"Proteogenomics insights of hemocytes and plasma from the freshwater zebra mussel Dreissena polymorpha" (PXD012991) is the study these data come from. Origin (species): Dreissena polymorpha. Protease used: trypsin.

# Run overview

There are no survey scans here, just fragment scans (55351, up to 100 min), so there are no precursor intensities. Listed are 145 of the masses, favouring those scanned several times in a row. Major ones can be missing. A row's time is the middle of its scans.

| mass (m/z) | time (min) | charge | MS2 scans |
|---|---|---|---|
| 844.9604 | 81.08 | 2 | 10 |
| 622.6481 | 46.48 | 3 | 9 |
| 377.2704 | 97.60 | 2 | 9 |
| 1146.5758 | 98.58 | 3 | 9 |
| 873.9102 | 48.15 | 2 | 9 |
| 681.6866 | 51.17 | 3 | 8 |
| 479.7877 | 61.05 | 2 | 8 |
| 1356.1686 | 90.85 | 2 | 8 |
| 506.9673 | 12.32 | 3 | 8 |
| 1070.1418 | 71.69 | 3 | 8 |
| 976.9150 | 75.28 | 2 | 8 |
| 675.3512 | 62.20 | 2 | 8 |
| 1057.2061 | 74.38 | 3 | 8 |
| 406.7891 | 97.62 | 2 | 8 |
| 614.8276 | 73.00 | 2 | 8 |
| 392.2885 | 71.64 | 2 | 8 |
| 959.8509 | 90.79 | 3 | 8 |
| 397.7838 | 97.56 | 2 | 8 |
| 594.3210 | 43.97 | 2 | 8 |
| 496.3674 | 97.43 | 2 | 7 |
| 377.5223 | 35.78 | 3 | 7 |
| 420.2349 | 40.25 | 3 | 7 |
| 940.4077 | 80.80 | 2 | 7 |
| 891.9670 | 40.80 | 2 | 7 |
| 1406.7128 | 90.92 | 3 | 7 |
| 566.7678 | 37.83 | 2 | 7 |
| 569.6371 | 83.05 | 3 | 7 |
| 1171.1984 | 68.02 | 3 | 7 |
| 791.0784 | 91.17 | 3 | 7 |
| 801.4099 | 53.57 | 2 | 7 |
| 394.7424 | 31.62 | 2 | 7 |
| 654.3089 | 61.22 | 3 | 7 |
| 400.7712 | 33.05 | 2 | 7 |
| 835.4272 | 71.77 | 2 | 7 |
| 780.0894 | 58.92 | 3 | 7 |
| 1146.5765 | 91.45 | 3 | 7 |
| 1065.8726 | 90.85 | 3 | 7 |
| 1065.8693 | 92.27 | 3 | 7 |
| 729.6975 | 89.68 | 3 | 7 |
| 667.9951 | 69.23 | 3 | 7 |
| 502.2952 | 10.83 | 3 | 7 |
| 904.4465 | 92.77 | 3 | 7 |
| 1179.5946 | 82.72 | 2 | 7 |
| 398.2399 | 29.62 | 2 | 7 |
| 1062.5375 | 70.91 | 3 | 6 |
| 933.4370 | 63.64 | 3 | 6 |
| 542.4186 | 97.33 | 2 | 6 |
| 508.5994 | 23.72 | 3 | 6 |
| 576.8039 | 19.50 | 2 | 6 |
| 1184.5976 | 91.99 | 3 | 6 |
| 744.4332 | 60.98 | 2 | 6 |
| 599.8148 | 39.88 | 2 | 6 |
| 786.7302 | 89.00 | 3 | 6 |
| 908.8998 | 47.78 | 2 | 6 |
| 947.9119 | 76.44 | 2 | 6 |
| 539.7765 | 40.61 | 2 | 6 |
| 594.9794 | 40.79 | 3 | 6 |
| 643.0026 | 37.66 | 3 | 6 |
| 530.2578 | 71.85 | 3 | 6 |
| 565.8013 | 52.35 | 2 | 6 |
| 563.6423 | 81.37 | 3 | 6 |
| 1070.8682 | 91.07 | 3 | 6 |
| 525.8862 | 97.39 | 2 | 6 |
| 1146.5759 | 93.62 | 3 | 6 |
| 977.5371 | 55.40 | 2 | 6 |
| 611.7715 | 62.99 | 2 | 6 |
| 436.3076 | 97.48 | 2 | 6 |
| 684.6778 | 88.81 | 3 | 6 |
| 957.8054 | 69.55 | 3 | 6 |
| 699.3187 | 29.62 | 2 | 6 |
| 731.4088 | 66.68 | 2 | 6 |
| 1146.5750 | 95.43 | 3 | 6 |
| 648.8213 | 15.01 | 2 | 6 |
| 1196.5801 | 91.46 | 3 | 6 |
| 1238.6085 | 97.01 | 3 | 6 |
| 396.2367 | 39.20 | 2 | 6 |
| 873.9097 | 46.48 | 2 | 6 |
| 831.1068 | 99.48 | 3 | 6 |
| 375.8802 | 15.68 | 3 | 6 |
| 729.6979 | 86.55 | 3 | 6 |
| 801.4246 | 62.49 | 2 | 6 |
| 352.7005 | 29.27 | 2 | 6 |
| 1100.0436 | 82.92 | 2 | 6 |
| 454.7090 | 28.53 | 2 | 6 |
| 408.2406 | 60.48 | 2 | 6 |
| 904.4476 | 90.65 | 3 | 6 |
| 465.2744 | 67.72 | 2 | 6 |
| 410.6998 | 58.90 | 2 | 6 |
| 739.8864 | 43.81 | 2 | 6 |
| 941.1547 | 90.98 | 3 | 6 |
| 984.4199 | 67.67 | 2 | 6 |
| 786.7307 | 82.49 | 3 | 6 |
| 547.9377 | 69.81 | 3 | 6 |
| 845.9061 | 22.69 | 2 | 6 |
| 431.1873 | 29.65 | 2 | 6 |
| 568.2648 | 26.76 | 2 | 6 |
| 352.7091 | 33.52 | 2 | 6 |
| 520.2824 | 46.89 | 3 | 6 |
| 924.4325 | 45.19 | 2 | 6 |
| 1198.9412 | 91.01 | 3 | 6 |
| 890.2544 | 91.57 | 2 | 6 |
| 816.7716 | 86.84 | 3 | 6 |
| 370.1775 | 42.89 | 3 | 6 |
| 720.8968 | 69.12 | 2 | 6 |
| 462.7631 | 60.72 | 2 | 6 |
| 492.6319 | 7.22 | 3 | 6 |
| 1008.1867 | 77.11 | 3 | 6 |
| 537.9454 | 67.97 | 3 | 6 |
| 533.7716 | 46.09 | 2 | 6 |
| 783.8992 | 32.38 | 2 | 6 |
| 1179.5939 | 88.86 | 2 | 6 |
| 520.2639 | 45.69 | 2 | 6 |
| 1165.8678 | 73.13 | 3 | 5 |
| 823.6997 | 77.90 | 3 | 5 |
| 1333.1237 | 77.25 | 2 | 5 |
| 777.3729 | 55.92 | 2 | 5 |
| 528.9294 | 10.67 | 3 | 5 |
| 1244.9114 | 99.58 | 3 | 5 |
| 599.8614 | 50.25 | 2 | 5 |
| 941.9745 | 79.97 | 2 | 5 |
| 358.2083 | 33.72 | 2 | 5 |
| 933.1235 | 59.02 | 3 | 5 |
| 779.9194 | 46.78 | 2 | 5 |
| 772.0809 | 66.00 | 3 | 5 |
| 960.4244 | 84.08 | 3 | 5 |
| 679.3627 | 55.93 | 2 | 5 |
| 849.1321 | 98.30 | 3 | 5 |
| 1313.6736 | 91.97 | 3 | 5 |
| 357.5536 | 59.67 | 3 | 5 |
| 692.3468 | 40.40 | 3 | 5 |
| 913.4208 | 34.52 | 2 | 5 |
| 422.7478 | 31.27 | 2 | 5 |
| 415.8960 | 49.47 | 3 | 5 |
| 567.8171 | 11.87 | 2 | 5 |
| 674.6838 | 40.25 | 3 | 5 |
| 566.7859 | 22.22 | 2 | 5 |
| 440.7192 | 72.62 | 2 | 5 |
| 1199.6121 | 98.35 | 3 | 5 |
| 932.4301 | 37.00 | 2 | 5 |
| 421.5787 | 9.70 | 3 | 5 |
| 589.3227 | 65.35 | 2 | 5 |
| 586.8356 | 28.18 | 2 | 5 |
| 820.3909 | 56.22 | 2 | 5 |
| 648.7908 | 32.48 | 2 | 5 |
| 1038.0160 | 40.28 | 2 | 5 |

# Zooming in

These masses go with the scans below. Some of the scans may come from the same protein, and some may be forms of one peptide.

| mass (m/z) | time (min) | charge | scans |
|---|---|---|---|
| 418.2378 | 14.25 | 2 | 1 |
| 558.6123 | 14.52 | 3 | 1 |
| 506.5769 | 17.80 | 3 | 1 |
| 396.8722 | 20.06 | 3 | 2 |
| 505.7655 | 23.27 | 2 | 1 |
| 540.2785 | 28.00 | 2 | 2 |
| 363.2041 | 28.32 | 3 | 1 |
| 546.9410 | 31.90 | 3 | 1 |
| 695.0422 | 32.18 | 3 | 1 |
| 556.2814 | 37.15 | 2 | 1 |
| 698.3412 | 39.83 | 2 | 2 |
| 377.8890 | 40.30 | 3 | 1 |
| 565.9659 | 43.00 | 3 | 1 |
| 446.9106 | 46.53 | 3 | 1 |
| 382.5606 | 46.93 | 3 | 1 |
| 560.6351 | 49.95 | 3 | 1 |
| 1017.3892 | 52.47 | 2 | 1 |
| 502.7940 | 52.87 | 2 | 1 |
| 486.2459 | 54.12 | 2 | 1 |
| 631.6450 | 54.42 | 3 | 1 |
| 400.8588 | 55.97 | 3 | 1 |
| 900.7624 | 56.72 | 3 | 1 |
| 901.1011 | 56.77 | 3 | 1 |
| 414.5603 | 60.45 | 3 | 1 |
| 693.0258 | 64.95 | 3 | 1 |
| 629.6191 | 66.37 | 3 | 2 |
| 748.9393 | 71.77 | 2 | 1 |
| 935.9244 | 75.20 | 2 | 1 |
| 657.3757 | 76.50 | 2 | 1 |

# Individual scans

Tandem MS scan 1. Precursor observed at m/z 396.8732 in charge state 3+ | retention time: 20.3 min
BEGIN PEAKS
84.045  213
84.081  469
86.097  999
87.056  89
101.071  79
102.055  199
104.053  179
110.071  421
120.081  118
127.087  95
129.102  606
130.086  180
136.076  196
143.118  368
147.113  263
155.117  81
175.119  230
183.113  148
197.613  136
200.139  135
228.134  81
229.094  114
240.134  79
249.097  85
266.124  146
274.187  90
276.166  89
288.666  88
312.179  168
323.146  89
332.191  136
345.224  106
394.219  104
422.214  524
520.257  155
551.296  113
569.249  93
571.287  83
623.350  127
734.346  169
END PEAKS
Ion assignments: 84.045 (imm. E-H2O), 84.081 (imm. K-NH3), 86.097 (imm. L/I), 87.056 (imm. N), 102.055 (imm. E), 110.071 (imm. H), 129.102 (y1-H2O), 130.086 (y1-NH3), 136.076 (imm. Y), 147.113 (y1), 200.139 (a2), 228.134 (b2), 571.287 (y5), 734.346 (y6)
Top hit: LNNIYEHSAK
Probability correct: 90%

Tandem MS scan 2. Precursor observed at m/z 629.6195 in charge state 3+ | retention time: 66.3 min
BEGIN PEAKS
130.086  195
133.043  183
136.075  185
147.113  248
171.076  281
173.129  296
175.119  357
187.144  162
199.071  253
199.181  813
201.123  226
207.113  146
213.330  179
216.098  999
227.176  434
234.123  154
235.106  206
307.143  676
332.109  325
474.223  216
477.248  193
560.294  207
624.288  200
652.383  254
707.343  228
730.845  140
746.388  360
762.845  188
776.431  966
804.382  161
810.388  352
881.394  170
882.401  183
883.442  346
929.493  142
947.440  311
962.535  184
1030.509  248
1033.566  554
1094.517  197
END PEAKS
Ion assignments: 130.086 (y1-NH3), 133.043 (imm. C(cam)), 147.113 (y1), 199.071 (b2-NH3), 216.098 (b2), 307.143 (y2), 332.109 (internal SED), 474.223 (y8^2+), 477.248 (y4), 624.288 (y5), 730.845 (y13-CH4SO^2+), 746.388 (y7-CH4SO), 762.845 (y13^2+), 810.388 (y7), 883.442 (y8-CH4SO), 947.440 (y8), 1030.509 (y9-CH4SO), 1094.517 (y9)
Top hit: TNFSEDVFHSVM[Oxidation]GLC[Carbamidomethyl]K
Probability correct: 99%

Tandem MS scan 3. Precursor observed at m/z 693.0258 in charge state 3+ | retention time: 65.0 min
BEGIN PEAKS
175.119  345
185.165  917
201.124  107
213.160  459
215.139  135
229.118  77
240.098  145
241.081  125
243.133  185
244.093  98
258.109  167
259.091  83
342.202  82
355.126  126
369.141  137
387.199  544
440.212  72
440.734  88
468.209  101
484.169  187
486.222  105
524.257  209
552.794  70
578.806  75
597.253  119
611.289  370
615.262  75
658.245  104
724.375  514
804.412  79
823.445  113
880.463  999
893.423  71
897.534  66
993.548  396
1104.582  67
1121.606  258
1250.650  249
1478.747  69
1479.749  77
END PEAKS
Ion assignments: 175.119 (y1), 185.165 (a2), 201.124 (internal LS), 213.160 (b2), 215.139 (internal LE-CO), 229.118 (internal DL), 240.098 (internal EQ-H2O), 241.081 (internal EE-H2O), 243.133 (internal LE), 244.093 (internal QD), 258.109 (internal EQ), 259.091 (internal EE), 342.202 (b3), 387.199 (y3), 440.734 (y8^2+), 486.222 (internal EQDL), 524.257 (y4), 552.794 (y10-NH3^2+), 611.289 (y5), 724.375 (y6), 823.445 (y7), 880.463 (y8), 993.548 (y9), 1104.582 (y10-NH3), 1121.606 (y10), 1250.650 (y11), 1478.747 (y13), 1479.749 (y13 isotope)
Top hit: VLEEQDLEQIGVLSHPDR
Probability correct: 99%

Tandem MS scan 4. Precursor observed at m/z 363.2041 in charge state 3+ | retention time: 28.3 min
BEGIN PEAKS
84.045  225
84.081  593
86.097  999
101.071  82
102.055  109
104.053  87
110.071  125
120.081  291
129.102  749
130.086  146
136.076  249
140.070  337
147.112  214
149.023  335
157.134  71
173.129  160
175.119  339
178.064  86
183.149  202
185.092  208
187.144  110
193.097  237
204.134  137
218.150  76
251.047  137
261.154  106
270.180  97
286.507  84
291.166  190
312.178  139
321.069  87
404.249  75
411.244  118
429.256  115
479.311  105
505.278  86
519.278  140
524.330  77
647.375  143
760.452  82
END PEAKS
Ion assignments: 84.045 (imm. E-H2O), 84.081 (imm. K-NH3), 86.097 (imm. L/I), 102.055 (a1), 129.102 (y1-H2O), 130.086 (y1-NH3), 147.112 (y1), 204.134 (y2), 286.507 (y8^3+), 291.166 (y3), 404.249 (y4), 429.256 (y8^2+), 519.278 (y5), 647.375 (y6), 760.452 (y7)
Top hit: ETPLKDISGK
Probability correct: 99%

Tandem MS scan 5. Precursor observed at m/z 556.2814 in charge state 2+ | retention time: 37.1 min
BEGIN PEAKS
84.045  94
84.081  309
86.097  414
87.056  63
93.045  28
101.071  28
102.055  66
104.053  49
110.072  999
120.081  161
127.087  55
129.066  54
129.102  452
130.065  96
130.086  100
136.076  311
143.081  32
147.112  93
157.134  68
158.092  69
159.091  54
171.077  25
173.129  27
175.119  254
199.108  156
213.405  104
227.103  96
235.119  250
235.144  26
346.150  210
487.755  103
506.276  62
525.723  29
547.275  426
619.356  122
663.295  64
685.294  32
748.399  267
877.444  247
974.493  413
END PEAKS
Ion assignments: 84.045 (imm. E-H2O), 86.097 (imm. L/I), 102.055 (imm. E), 104.053 (imm. M), 110.072 (imm. H), 158.092 (y1-NH3), 175.119 (y1), 199.108 (internal PE-CO), 227.103 (internal PE), 235.119 (b2), 346.150 (b3-H2O), 487.755 (y8^2+), 506.276 (y4), 547.275 (p-H2O^2+), 619.356 (y5), 748.399 (y6), 877.444 (y7), 974.493 (y8)
Top hit: HPEELSLMR
Probability correct: 99%

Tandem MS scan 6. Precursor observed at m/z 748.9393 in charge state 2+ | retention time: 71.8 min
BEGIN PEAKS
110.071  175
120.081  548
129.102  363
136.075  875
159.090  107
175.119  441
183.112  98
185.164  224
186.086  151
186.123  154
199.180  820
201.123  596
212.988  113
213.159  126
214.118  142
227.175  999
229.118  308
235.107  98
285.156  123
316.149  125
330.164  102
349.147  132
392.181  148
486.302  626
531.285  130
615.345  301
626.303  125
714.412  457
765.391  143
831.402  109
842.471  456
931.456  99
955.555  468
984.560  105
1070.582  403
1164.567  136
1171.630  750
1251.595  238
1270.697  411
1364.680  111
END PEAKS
Ion assignments: 175.119 (y1), 183.112 (internal VT-H2O), 185.164 (internal LV-CO), 199.180 (a2), 201.123 (internal VT), 213.159 (internal LV), 227.175 (b2), 229.118 (internal DL), 316.149 (internal VTD), 330.164 (internal TDL), 486.302 (y4), 615.345 (y5), 714.412 (y6), 842.471 (y7), 955.555 (y8), 1070.582 (y9), 1171.630 (y10), 1270.697 (y11)
Top hit: ILVTDLQVEPTLR
Probability correct: 99%

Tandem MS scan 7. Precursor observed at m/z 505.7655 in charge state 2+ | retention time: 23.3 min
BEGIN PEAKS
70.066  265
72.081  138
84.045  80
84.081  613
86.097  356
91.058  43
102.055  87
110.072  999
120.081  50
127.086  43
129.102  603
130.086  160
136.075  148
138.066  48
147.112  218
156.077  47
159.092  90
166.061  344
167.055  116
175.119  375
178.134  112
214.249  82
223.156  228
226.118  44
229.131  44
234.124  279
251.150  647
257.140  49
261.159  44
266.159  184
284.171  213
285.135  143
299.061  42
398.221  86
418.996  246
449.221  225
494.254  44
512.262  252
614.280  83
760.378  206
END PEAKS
Ion assignments: 70.066 (imm. P), 84.081 (imm. K-NH3), 86.097 (imm. L/I), 110.072 (imm. H), 120.081 (imm. F), 129.102 (y1-H2O), 130.086 (y1-NH3), 147.112 (y1), 223.156 (a2), 251.150 (b2), 257.140 (internal HF-CO), 266.159 (y2-H2O), 284.171 (y2), 285.135 (internal HF), 398.221 (b3), 449.221 (y7^2+), 494.254 (y4-H2O), 512.262 (y4), 760.378 (y6)
Top hit: LHFTPMHK
Probability correct: 99%

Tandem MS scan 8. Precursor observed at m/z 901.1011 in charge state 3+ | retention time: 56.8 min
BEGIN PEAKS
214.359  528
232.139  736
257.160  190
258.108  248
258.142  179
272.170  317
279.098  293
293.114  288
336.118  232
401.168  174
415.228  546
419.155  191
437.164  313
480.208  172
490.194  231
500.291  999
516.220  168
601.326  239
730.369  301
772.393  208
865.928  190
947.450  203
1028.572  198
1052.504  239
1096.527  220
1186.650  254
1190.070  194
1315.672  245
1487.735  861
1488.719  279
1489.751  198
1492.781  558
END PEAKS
Ion assignments: 257.160 (y2-H2O), 258.108 (internal DAA), 258.142 (y2-NH3), 279.098 (internal YD), 293.114 (internal EY), 336.118 (internal GYD), 419.155 (b4-H2O), 437.164 (b4), 490.194 (b5-H2O), 500.291 (y4), 601.326 (y5), 730.369 (y6), 1028.572 (y9), 1052.504 (y19-NH3^2+), 1096.527 (y20^2+), 1186.650 (y11), 1315.672 (y12), 1487.735 (y14)
Top hit: TGYDAAVEYELGDEGTGKIETPQQK at M+2
Probability correct: 90%

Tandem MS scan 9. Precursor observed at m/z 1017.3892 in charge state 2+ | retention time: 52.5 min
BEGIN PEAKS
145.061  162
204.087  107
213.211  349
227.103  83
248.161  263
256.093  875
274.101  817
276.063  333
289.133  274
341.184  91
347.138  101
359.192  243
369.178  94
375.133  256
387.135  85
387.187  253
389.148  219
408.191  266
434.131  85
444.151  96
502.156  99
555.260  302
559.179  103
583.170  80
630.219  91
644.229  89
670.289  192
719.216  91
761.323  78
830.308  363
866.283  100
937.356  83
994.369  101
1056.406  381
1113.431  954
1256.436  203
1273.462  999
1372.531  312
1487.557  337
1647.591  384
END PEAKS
Ion assignments: 145.061 (b2), 227.103 (internal PE), 248.161 (y2), 256.093 (b3-H2O), 274.101 (b3), 276.063 (internal C[Carbamidomethyl]D), 289.133 (internal C[Carbamidomethyl]K), 359.192 (a4), 369.178 (b4-H2O), 375.133 (internal C[Carbamidomethyl]DV), 387.135 (internal PEC[Carbamidomethyl]), 387.187 (b4), 389.148 (internal IC[Carbamidomethyl]D), 408.191 (y3), 444.151 (internal C[Carbamidomethyl]GPE), 502.156 (internal PEC[Carbamidomethyl]D), 555.260 (y4), 644.229 (b6-H2O), 670.289 (y5), 830.308 (y6), 1056.406 (y8), 1113.431 (y9), 1256.436 (y10-NH3), 1273.462 (y10), 1372.531 (y11), 1487.557 (y12), 1647.591 (y13)
Top hit: GSEIC[Carbamidomethyl]DVC[Carbamidomethyl]GPEC[Carbamidomethyl]DFC[Carbamidomethyl]KT
Probability correct: 99%

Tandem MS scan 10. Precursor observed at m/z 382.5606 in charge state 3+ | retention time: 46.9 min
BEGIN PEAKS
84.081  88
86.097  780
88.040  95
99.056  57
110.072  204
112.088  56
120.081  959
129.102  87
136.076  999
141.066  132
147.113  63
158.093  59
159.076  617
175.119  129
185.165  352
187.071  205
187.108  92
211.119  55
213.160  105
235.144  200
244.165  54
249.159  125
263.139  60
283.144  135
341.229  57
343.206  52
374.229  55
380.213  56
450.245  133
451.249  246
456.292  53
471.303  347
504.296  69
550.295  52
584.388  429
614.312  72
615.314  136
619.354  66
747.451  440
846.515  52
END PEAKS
Ion assignments: 84.081 (imm. K-NH3), 86.097 (imm. L/I), 88.040 (a1), 112.088 (imm. R-NH3), 129.102 (y1-H2O), 136.076 (imm. Y), 147.113 (y1), 159.076 (a2), 185.165 (internal LV-CO), 187.071 (b2), 213.160 (internal LV), 235.144 (internal VY-CO), 244.165 (y2), 263.139 (internal VY), 341.229 (internal LAR), 374.229 (y6^2+), 471.303 (y4), 504.296 (internal YLAR), 584.388 (y5), 747.451 (y6), 846.515 (y7)
Top hit: DALVYLARPK
Probability correct: 99%

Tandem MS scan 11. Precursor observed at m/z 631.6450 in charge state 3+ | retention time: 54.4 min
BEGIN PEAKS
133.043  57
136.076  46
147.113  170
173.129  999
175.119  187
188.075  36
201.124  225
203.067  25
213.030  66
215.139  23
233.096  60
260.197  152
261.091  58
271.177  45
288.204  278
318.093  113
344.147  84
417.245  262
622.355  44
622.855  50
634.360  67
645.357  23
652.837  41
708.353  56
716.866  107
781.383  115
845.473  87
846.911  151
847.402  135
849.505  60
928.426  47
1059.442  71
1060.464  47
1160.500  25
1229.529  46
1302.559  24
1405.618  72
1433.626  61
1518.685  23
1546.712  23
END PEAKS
Ion assignments: 133.043 (imm. C(cam)), 147.113 (y1), 173.129 (a2), 201.124 (b2), 233.096 (internal ME-CO), 260.197 (y2), 261.091 (internal ME), 634.360 (y5), 652.837 (y11^2+), 708.353 (y12-NH3^2+), 716.866 (y12^2+), 781.383 (y13^2+), 846.911 (y14^2+)
Top hit: SLMEQGLRDNDTC[Carbamidomethyl]LLK
Probability correct: 90%

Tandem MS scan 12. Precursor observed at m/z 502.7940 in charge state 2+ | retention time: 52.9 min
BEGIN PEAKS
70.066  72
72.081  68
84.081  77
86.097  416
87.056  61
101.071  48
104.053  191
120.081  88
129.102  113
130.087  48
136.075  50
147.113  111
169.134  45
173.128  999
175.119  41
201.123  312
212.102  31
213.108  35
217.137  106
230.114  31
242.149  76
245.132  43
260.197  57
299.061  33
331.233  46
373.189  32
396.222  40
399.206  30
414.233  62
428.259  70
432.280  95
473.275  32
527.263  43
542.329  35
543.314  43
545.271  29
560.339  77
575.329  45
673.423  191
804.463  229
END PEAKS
Ion assignments: 84.081 (imm. K-NH3), 86.097 (imm. L/I), 101.071 (imm. Q), 104.053 (imm. M), 129.102 (y1-H2O), 130.087 (y1-NH3), 147.113 (y1), 173.128 (a2), 201.123 (b2), 212.102 (internal QT-H2O), 217.137 (internal LM-CO), 230.114 (internal QT), 242.149 (internal LQ), 245.132 (internal LM), 260.197 (y2), 331.233 (y3), 373.189 (internal MLQ), 414.233 (internal LQTA), 432.280 (y4), 542.329 (y5-H2O), 543.314 (y5-NH3), 560.339 (y5), 673.423 (y6), 804.463 (y7)
Top hit: SLMLQTAIK
Probability correct: 99%

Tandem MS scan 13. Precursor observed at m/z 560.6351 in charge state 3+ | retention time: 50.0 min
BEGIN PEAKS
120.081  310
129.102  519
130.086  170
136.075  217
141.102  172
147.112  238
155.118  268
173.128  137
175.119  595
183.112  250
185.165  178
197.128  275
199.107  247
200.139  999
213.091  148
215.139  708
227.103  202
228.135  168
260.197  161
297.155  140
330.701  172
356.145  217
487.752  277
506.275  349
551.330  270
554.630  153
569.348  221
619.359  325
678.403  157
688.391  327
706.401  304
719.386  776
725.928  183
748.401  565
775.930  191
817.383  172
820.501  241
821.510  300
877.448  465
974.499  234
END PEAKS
Relative to scan 5, this peptide measures about 568.34 Da heavier. The peaks in common include scan 5's y1, y4, y5, y6, y7, y8 and y8^2+.
Ion assignments: 175.119 (y1), 199.107 (internal PE-CO), 215.139 (a2), 227.103 (internal PE), 356.145 (internal PEE), 487.752 (y8^2+), 506.275 (y4), 551.330 (b5-H2O), 554.630 (p-H2O^3+), 619.359 (y5), 678.403 (a6), 688.391 (b6-H2O), 706.401 (b6), 719.386 (y12^2+), 748.401 (y6), 775.930 (y13^2+), 877.448 (y7), 974.499 (y8)
Top hit: ELGIRHPEELSLMR
Probability correct: 99%

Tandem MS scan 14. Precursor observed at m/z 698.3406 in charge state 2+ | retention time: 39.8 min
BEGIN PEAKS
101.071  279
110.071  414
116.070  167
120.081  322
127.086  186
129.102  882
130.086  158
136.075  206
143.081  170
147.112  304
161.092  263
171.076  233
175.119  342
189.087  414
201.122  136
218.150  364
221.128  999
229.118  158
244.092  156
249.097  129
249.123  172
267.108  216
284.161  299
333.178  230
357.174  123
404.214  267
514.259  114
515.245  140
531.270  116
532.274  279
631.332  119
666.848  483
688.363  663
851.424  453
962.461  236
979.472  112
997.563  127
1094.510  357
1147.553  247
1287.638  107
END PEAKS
Ion assignments: 101.071 (imm. Q), 129.102 (y1-H2O), 130.086 (y1-NH3), 136.075 (imm. Y), 147.112 (y1), 161.092 (a2), 171.076 (b2-H2O), 189.087 (b2), 201.122 (y2-NH3), 218.150 (y2), 229.118 (internal LD), 244.092 (internal DQ), 284.161 (b3-H2O), 333.178 (y3), 357.174 (internal LDQ), 404.214 (y4), 514.259 (y5-H2O), 515.245 (y5-NH3), 532.274 (y5), 688.363 (y7), 851.424 (y8), 962.461 (y9-NH3), 1094.510 (y10)
Top hit: STLDQYGVQADAK
Probability correct: 99%

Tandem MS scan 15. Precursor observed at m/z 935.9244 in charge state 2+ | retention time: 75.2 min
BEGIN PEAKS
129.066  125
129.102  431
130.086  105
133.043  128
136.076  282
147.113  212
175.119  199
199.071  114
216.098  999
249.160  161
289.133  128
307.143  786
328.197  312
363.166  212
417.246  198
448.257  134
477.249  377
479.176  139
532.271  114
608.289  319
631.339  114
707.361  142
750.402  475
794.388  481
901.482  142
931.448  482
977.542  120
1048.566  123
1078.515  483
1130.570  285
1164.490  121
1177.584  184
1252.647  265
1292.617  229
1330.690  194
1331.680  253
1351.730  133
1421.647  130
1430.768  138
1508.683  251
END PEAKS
Against scan 2, the neutral mass is about 16.00 Da lighter. The peaks in common include that scan's b2, y1, y2 and y4. Shifted by that mass: scan 2's y5 to 608.289, y7 to 794.388, y8 to 931.448, y9 to 1078.515.
Ion assignments: 129.102 (y1-H2O), 130.086 (y1-NH3), 133.043 (imm. C(cam)), 147.113 (y1), 199.071 (b2-NH3), 216.098 (b2), 289.133 (y2-H2O), 307.143 (y2), 363.166 (b3), 477.249 (y4), 479.176 (internal FSED), 608.289 (y5), 707.361 (y6), 794.388 (y7), 931.448 (y8), 1078.515 (y9), 1164.490 (b10), 1177.584 (y10), 1292.617 (y11), 1421.647 (y12), 1508.683 (y13)
Top hit: TNFSEDVFHSVMGLC[Carbamidomethyl]K
Probability correct: 99%

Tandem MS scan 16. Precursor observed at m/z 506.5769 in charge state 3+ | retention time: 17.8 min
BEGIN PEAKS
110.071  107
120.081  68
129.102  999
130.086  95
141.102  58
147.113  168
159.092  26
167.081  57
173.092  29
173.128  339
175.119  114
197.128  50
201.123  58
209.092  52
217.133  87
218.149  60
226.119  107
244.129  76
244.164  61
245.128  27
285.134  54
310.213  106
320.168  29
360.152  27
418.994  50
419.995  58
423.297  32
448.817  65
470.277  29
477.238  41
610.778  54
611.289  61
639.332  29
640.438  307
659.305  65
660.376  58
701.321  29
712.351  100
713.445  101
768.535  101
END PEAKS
Ion assignments: 110.071 (imm. H), 120.081 (imm. F), 129.102 (y1-H2O), 130.086 (y1-NH3), 147.113 (y1), 173.092 (y3-NH3^2+), 173.128 (a2), 201.123 (b2), 360.152 (internal PFD), 610.778 (y10^2+), 659.305 (y11^2+), 701.321 (y6)
Top hit: TVPFDEKSHDQSK
Probability correct: 90%

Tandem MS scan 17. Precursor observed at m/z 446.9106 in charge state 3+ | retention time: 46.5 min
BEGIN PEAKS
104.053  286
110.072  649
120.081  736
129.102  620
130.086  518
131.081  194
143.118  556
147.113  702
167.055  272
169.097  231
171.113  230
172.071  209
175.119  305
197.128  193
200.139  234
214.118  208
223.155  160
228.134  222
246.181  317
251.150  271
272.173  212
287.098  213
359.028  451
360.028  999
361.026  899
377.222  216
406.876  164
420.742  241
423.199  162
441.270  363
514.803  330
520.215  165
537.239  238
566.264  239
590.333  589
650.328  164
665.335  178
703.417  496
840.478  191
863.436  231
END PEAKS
Ion assignments: 104.053 (imm. M), 110.072 (imm. H), 129.102 (y1-H2O), 130.086 (y1-NH3), 147.113 (y1), 214.118 (b2), 228.134 (internal IGG), 246.181 (y2), 287.098 (internal NGD), 377.222 (y3), 420.742 (y8^2+), 423.199 (internal GDLH), 590.333 (y6), 703.417 (y7), 840.478 (y8), 863.436 (b9)
Top hit: VNGDLHIGGVMVK
Probability correct: 99%

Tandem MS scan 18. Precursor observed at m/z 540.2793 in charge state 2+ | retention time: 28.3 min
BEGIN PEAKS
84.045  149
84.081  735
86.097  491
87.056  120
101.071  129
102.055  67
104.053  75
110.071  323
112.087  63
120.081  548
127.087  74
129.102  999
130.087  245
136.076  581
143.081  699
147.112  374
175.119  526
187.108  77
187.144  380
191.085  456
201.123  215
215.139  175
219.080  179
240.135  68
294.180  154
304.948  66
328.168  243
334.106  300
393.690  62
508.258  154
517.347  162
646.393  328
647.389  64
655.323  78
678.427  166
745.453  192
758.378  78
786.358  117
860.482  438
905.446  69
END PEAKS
Ion assignments: 84.045 (imm. E-H2O), 84.081 (imm. K-NH3), 86.097 (imm. L/I), 102.055 (imm. E), 104.053 (imm. M), 112.087 (imm. R-NH3), 175.119 (y1), 191.085 (a2), 219.080 (b2), 334.106 (b3), 517.347 (y4), 646.393 (y5), 745.453 (y6), 860.482 (y7)
Top hit: SMDVEITKR at M+1
Probability correct: 85%
Not ruled out: VRDHFMFK (5%)
More than one peptide fits the precursor and some of the fragments.

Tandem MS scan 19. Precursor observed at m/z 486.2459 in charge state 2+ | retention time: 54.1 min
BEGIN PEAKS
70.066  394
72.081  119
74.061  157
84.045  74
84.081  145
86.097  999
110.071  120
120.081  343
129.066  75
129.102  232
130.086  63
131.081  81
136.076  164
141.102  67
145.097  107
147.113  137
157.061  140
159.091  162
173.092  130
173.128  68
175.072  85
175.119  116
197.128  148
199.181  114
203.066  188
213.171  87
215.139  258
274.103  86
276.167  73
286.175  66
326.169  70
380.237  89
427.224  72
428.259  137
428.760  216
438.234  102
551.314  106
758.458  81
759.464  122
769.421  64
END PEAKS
Ion assignments: 84.081 (imm. K-NH3), 86.097 (imm. L/I), 120.081 (imm. F), 129.102 (y1-H2O), 130.086 (y1-NH3), 147.113 (y1), 175.072 (a2), 203.066 (b2), 274.103 (b3), 438.234 (y4), 551.314 (y5), 769.421 (y7)
Top hit: SDAFIGSFK
Probability correct: 99%

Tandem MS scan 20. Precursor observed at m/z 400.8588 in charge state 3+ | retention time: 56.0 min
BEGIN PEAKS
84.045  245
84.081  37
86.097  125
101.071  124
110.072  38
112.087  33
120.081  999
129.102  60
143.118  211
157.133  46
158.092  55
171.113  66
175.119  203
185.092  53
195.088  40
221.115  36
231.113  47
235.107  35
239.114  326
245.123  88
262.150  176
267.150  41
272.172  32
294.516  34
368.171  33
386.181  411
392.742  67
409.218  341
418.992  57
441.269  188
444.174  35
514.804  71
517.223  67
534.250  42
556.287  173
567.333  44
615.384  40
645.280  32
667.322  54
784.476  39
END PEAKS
Ion assignments: 84.045 (imm. Q-NH3), 101.071 (imm. Q), 110.072 (imm. H), 112.087 (imm. R-NH3), 120.081 (imm. F), 158.092 (y1-NH3), 175.119 (y1), 235.107 (internal FS), 239.114 (b2), 245.123 (y2-NH3), 262.150 (y2), 368.171 (b3-H2O), 386.181 (b3), 409.218 (y3), 517.223 (b4), 556.287 (y4), 645.280 (b5), 667.322 (y5-NH3)
Top hit: THFMQFFSR
Probability correct: 99%

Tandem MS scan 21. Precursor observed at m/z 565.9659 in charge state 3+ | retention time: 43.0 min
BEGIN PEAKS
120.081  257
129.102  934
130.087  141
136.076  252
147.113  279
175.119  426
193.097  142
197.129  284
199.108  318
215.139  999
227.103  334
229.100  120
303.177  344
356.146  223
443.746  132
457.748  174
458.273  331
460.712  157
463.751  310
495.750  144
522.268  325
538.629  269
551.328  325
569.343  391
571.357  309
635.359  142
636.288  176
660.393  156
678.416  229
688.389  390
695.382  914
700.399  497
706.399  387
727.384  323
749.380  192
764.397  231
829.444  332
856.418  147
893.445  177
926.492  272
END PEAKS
Against scan 13, this peptide measures about 15.99 Da heavier. The peaks in common include that scan's b6 and y1. Shifted by that mass, divided by the ion's charge: that scan's y4 to 522.268, y5 to 635.359, y6 to 764.397, y7 to 893.445, y8^2+ to 495.750.
Ion assignments: 175.119 (y1), 215.139 (a2), 356.146 (internal PEE), 457.748 (b8-H2O^2+), 458.273 (y4-CH4SO), 463.751 (y8-CH4SO^2+), 495.750 (y8^2+), 522.268 (y4), 551.328 (b5-H2O), 569.343 (b5), 571.357 (y5-CH4SO), 635.359 (y5), 688.389 (b6-H2O), 695.382 (y12-CH4SO^2+), 700.399 (y6-CH4SO), 706.399 (b6), 727.384 (y12^2+), 764.397 (y6), 829.444 (y7-CH4SO), 893.445 (y7), 926.492 (y8-CH4SO)
Top hit: ELGIRHPEELSLM[Oxidation]R
Probability correct: 98%

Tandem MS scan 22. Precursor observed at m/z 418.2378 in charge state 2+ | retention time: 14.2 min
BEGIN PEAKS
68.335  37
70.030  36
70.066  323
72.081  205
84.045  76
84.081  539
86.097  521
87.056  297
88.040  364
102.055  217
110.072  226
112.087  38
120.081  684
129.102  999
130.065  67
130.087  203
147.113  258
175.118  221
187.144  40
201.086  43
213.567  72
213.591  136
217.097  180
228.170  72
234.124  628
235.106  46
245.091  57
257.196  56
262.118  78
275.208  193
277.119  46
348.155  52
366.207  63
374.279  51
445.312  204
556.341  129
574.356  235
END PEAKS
Ion assignments: 72.081 (imm. V), 84.045 (imm. E-H2O), 84.081 (imm. K-NH3), 87.056 (a1), 102.055 (imm. E), 120.081 (imm. F), 129.102 (y1-H2O), 130.087 (y1-NH3), 147.113 (y1), 201.086 (internal EA), 228.170 (internal VK), 234.124 (a2), 245.091 (b2-NH3), 257.196 (y2-H2O), 262.118 (b2), 275.208 (y2), 277.119 (internal FE), 348.155 (internal FEA), 374.279 (y3), 445.312 (y4), 556.341 (y5-H2O), 574.356 (y5)
Top hit: NFEAVKK
Probability correct: 99%

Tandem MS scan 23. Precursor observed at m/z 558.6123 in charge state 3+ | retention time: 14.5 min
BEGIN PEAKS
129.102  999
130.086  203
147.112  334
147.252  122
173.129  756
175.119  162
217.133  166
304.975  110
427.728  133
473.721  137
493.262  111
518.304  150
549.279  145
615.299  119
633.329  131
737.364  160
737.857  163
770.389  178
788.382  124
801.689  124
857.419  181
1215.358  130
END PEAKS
Ion assignments: 173.129 (a2), 175.119 (y1), 493.262 (y8^2+), 518.304 (y4), 615.299 (y10^2+), 633.329 (y5), 737.364 (y12^2+), 770.389 (y6), 857.419 (y7)
Top hit: TVPFDEKSHDQSKR
Probability correct: 99%

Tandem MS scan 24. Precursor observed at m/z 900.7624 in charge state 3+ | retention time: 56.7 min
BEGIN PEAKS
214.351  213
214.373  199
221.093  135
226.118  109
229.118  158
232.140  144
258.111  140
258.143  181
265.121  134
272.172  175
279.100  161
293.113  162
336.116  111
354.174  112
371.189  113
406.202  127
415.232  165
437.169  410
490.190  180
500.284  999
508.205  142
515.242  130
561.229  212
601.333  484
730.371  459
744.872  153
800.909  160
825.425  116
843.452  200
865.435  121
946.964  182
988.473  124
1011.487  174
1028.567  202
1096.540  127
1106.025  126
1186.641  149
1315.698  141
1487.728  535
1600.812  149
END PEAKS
Ion assignments: 221.093 (internal GY), 226.118 (internal PQ), 229.118 (internal VE), 258.111 (internal DAA), 258.143 (y2-NH3), 265.121 (internal EY-CO), 279.100 (internal YD), 293.113 (internal EY), 437.169 (b4), 490.190 (b5-H2O), 500.284 (y4), 508.205 (b5), 561.229 (b6-H2O), 601.333 (y5), 730.371 (y6), 800.909 (y15^2+), 843.452 (y7), 865.435 (y16^2+), 946.964 (y17^2+), 1011.487 (y18^2+), 1028.567 (y9), 1096.540 (y20^2+), 1186.641 (y11), 1315.698 (y12), 1487.728 (y14), 1600.812 (y15)
Top hit: TGYDAAVEYELGDEGTGKIETPQQK at M+1
Probability correct: 99%

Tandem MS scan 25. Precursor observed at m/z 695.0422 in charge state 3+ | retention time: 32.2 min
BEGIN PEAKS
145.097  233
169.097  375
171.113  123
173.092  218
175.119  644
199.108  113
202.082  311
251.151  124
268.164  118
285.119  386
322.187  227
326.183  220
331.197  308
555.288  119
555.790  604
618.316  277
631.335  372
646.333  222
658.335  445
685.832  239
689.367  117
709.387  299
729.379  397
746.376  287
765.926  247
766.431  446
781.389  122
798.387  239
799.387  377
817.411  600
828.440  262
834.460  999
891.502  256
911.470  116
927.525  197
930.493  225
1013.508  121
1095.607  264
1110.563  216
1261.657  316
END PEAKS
Ion assignments: 169.097 (internal PA), 175.119 (y1), 202.082 (b2), 251.151 (internal IH), 285.119 (b3-H2O), 322.187 (internal HLA), 326.183 (y3-NH3), 618.316 (y6), 631.335 (y12^2+), 689.367 (p-NH3^3+), 709.387 (y13^2+), 746.376 (y7), 765.926 (y14^2+), 766.431 (y14^2+ isotope), 817.411 (y8), 834.460 (y15^2+), 930.493 (y9), 1261.657 (y12)
Top hit: NSTIHLRPPHLAQTSSPAR
Probability correct: 99%

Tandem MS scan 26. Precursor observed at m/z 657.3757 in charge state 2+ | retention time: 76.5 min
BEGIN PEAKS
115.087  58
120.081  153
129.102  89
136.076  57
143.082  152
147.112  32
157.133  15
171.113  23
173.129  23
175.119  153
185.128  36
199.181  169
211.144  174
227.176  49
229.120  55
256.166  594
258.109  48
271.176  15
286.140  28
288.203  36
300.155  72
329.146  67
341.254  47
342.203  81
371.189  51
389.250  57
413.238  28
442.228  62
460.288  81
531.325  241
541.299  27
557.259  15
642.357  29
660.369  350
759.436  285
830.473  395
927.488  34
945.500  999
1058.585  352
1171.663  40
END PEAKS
Ion assignments: 115.087 (a2), 143.082 (b2), 157.133 (internal AL-CO), 171.113 (internal AV), 175.119 (y1), 185.128 (internal AL), 199.181 (internal LI-CO), 227.176 (internal LI), 229.120 (internal ID), 256.166 (b3), 271.176 (y2-NH3), 286.140 (internal DAV), 288.203 (y2), 300.155 (internal IDA), 342.203 (internal LID), 389.250 (y3), 413.238 (internal ALID), 460.288 (y4), 531.325 (y5), 642.357 (y6-H2O), 660.369 (y6), 759.436 (y7), 830.473 (y8), 927.488 (y9-H2O), 945.500 (y9), 1058.585 (y10), 1171.663 (y11)
Top hit: AALIDAVEAATLR
Probability correct: 99%

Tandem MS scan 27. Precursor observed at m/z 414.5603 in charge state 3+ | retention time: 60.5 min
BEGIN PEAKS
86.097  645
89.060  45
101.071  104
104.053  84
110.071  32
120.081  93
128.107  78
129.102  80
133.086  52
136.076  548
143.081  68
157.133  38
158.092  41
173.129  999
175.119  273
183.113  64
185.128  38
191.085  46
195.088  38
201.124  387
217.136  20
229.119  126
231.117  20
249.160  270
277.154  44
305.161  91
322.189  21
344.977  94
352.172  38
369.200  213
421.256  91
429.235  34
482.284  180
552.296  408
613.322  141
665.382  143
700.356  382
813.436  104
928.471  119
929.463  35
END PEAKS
Ion assignments: 86.097 (imm. L/I), 104.053 (imm. M), 110.071 (imm. H), 158.092 (y1-NH3), 173.129 (a2), 175.119 (y1), 183.113 (b2-H2O), 195.088 (internal GH), 201.124 (b2), 229.119 (internal LD), 352.172 (y3-NH3), 369.200 (y3), 429.235 (b4), 482.284 (y4), 613.322 (y5), 700.356 (y6), 813.436 (y7), 928.471 (y8)
Top hit: TVLDISMLGHR
Probability correct: 99%

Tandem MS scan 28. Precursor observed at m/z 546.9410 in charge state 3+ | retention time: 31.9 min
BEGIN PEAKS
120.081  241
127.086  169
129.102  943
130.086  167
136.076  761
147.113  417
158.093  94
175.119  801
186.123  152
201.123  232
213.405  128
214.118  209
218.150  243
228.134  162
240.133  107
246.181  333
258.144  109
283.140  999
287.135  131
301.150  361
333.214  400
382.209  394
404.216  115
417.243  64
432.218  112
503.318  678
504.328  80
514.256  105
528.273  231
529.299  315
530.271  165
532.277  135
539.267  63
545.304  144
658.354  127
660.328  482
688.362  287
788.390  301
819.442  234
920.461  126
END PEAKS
Compared with scan 14, this peptide measures about 243.13 Da heavier. Shared peaks include scan 14's y1, y2, y4, y5 and y7. Shifted by that mass: that scan's b2 to 432.218 (b4 here).
Ion assignments: 129.102 (y1-H2O), 130.086 (y1-NH3), 136.076 (imm. Y), 147.113 (y1), 201.123 (y2-NH3), 218.150 (y2), 404.216 (y4), 432.218 (b4), 514.256 (y5-H2O), 528.273 (b5-NH3), 532.277 (y5), 545.304 (b5), 660.328 (b6), 688.362 (y7), 788.390 (b7)
Top hit: SRSTLDQYGVQADAK
Probability correct: 99%

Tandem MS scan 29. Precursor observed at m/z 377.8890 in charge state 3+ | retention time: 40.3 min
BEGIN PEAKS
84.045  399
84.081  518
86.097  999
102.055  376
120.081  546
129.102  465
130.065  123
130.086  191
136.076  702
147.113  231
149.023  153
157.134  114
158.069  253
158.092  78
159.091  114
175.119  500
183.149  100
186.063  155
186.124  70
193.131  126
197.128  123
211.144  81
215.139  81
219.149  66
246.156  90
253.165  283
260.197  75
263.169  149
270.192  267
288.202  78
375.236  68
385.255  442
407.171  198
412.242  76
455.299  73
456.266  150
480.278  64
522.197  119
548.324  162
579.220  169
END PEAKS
Ion assignments: 84.045 (imm. E-H2O), 84.081 (imm. K-NH3), 86.097 (imm. L/I), 102.055 (imm. E), 136.076 (imm. Y), 158.092 (y1-NH3), 175.119 (y1), 193.131 (y3^2+), 219.149 (b4-H2O^2+), 270.192 (y2-H2O), 288.202 (y2), 385.255 (y3), 455.299 (b4), 548.324 (y4)
Top hit: KINVEYPLR
Probability correct: 99%

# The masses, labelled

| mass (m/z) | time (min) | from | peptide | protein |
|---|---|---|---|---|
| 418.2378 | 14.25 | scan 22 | NFEAVKK | Failed axon connections homolog (A0A9D4L3I6) |
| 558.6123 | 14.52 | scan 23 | TVPFDEKSHDQSKR | Uncharacterized protein (A0A9D4KIX5) |
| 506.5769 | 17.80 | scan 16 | TVPFDEKSHDQSK | Uncharacterized protein (A0A9D4KIX5) |
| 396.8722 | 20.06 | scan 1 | LNNIYEHSAK | Uncharacterized protein (A0A9D4KIX5) |
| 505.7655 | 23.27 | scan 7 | LHFTPMHK | Kindlin-2 N-terminal domain-containing protein (A0A9D4LAJ9) |
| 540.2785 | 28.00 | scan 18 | SMDVEITKR at M+1 | SAM domain-containing protein (A0A9D4S2F3) |
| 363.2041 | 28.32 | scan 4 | ETPLKDISGK | Uncharacterized protein (A0A9D4KIX5) |
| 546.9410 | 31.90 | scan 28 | SRSTLDQYGVQADAK | Kindlin-2 N-terminal domain-containing protein (A0A9D4LAJ9) |
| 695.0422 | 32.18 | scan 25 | NSTIHLRPPHLAQTSSPAR | SAM domain-containing protein (A0A9D4S2F3) |
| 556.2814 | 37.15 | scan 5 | HPEELSLMR | Kindlin-2 N-terminal domain-containing protein (A0A9D4LAJ9) |
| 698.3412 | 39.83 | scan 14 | STLDQYGVQADAK | Kindlin-2 N-terminal domain-containing protein (A0A9D4LAJ9) |
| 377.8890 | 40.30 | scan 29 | KINVEYPLR | Uncharacterized protein (A0A9D4M9N4) |
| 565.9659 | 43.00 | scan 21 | ELGIRHPEELSLM[Oxidation]R | Kindlin-2 N-terminal domain-containing protein (A0A9D4LAJ9) |
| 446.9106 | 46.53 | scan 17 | VNGDLHIGGVMVK | Kindlin-2 N-terminal domain-containing protein (A0A9D4LAJ9) |
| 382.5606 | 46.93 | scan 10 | DALVYLARPK | Kindlin-2 N-terminal domain-containing protein (A0A9D4LAJ9) |
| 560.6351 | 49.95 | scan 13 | ELGIRHPEELSLMR | Kindlin-2 N-terminal domain-containing protein (A0A9D4LAJ9) |
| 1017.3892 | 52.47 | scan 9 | GSEIC[Carbamidomethyl]DVC[Carbamidomethyl]GPEC[Carbamidomethyl]DFC[Carbamidomethyl]KT | Uncharacterized protein (A0A9D4M9N4) |
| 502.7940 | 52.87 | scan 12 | SLMLQTAIK | Uncharacterized protein (A0A9D4KIX5) |
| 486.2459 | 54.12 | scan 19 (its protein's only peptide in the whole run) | SDAFIGSFK | C2 domain-containing protein (A0A9D4F1H5) (rests on one peptide) |
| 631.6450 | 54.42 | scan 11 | SLMEQGLRDNDTC[Carbamidomethyl]LLK | Kindlin-2 N-terminal domain-containing protein (A0A9D4LAJ9) |
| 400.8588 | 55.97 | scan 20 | THFMQFFSR | MOB kinase activator 3B (A0A9D4MJI6) |
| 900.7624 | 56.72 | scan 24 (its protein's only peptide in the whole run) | TGYDAAVEYELGDEGTGKIETPQQK at M+1 | B box-type domain-containing protein (A0A9D4CA30) (rests on one peptide) |
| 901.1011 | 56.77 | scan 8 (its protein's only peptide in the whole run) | TGYDAAVEYELGDEGTGKIETPQQK at M+2 | B box-type domain-containing protein (A0A9D4CA30) (rests on one peptide) |
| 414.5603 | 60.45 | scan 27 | TVLDISMLGHR | SAM domain-containing protein (A0A9D4S2F3) |
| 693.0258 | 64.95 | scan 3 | VLEEQDLEQIGVLSHPDR | SAM domain-containing protein (A0A9D4S2F3) |
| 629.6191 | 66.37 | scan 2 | TNFSEDVFHSVM[Oxidation]GLC[Carbamidomethyl]K | Kindlin-2 N-terminal domain-containing protein (A0A9D4LAJ9) |
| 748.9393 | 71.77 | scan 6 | ILVTDLQVEPTLR | Kindlin-2 N-terminal domain-containing protein (A0A9D4LAJ9) |
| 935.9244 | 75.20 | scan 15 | TNFSEDVFHSVMGLC[Carbamidomethyl]K | Kindlin-2 N-terminal domain-containing protein (A0A9D4LAJ9) |
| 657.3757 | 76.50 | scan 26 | AALIDAVEAATLR | Pyrroline-5-carboxylate reductase (A0A9D4DHC7) |

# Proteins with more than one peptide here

- Scans 1, 4, 12, 16 and 23: 5 peptides of Uncharacterized protein (DPMN_114153, A0A9D4KIX5). These scans cover residues 96-105, 306-315, 384-392 and 438-451 of its 565 residues.
- Scans 2, 5, 6, 7, 10, 11, 13, 14, 15, 17, 21 and 28: 10 peptides of Kindlin-2 N-terminal domain-containing protein (DPMN_096116, A0A9D4LAJ9). These scans cover residues 18-43, 71-93, 109-138, 259-268 and 286-301 of its 336 residues.
- Scans 3, 18, 25 and 27: 4 peptides of SAM domain-containing protein (DPMN_014139, A0A9D4S2F3). These scans cover residues 259-267, 370-387, 450-460 and 546-564 of its 616 residues.
- Scans 9 and 29: 2 peptides of Uncharacterized protein (DPMN_036568, A0A9D4M9N4). These scans cover residues 253-261 and 773-789 of its 789 residues.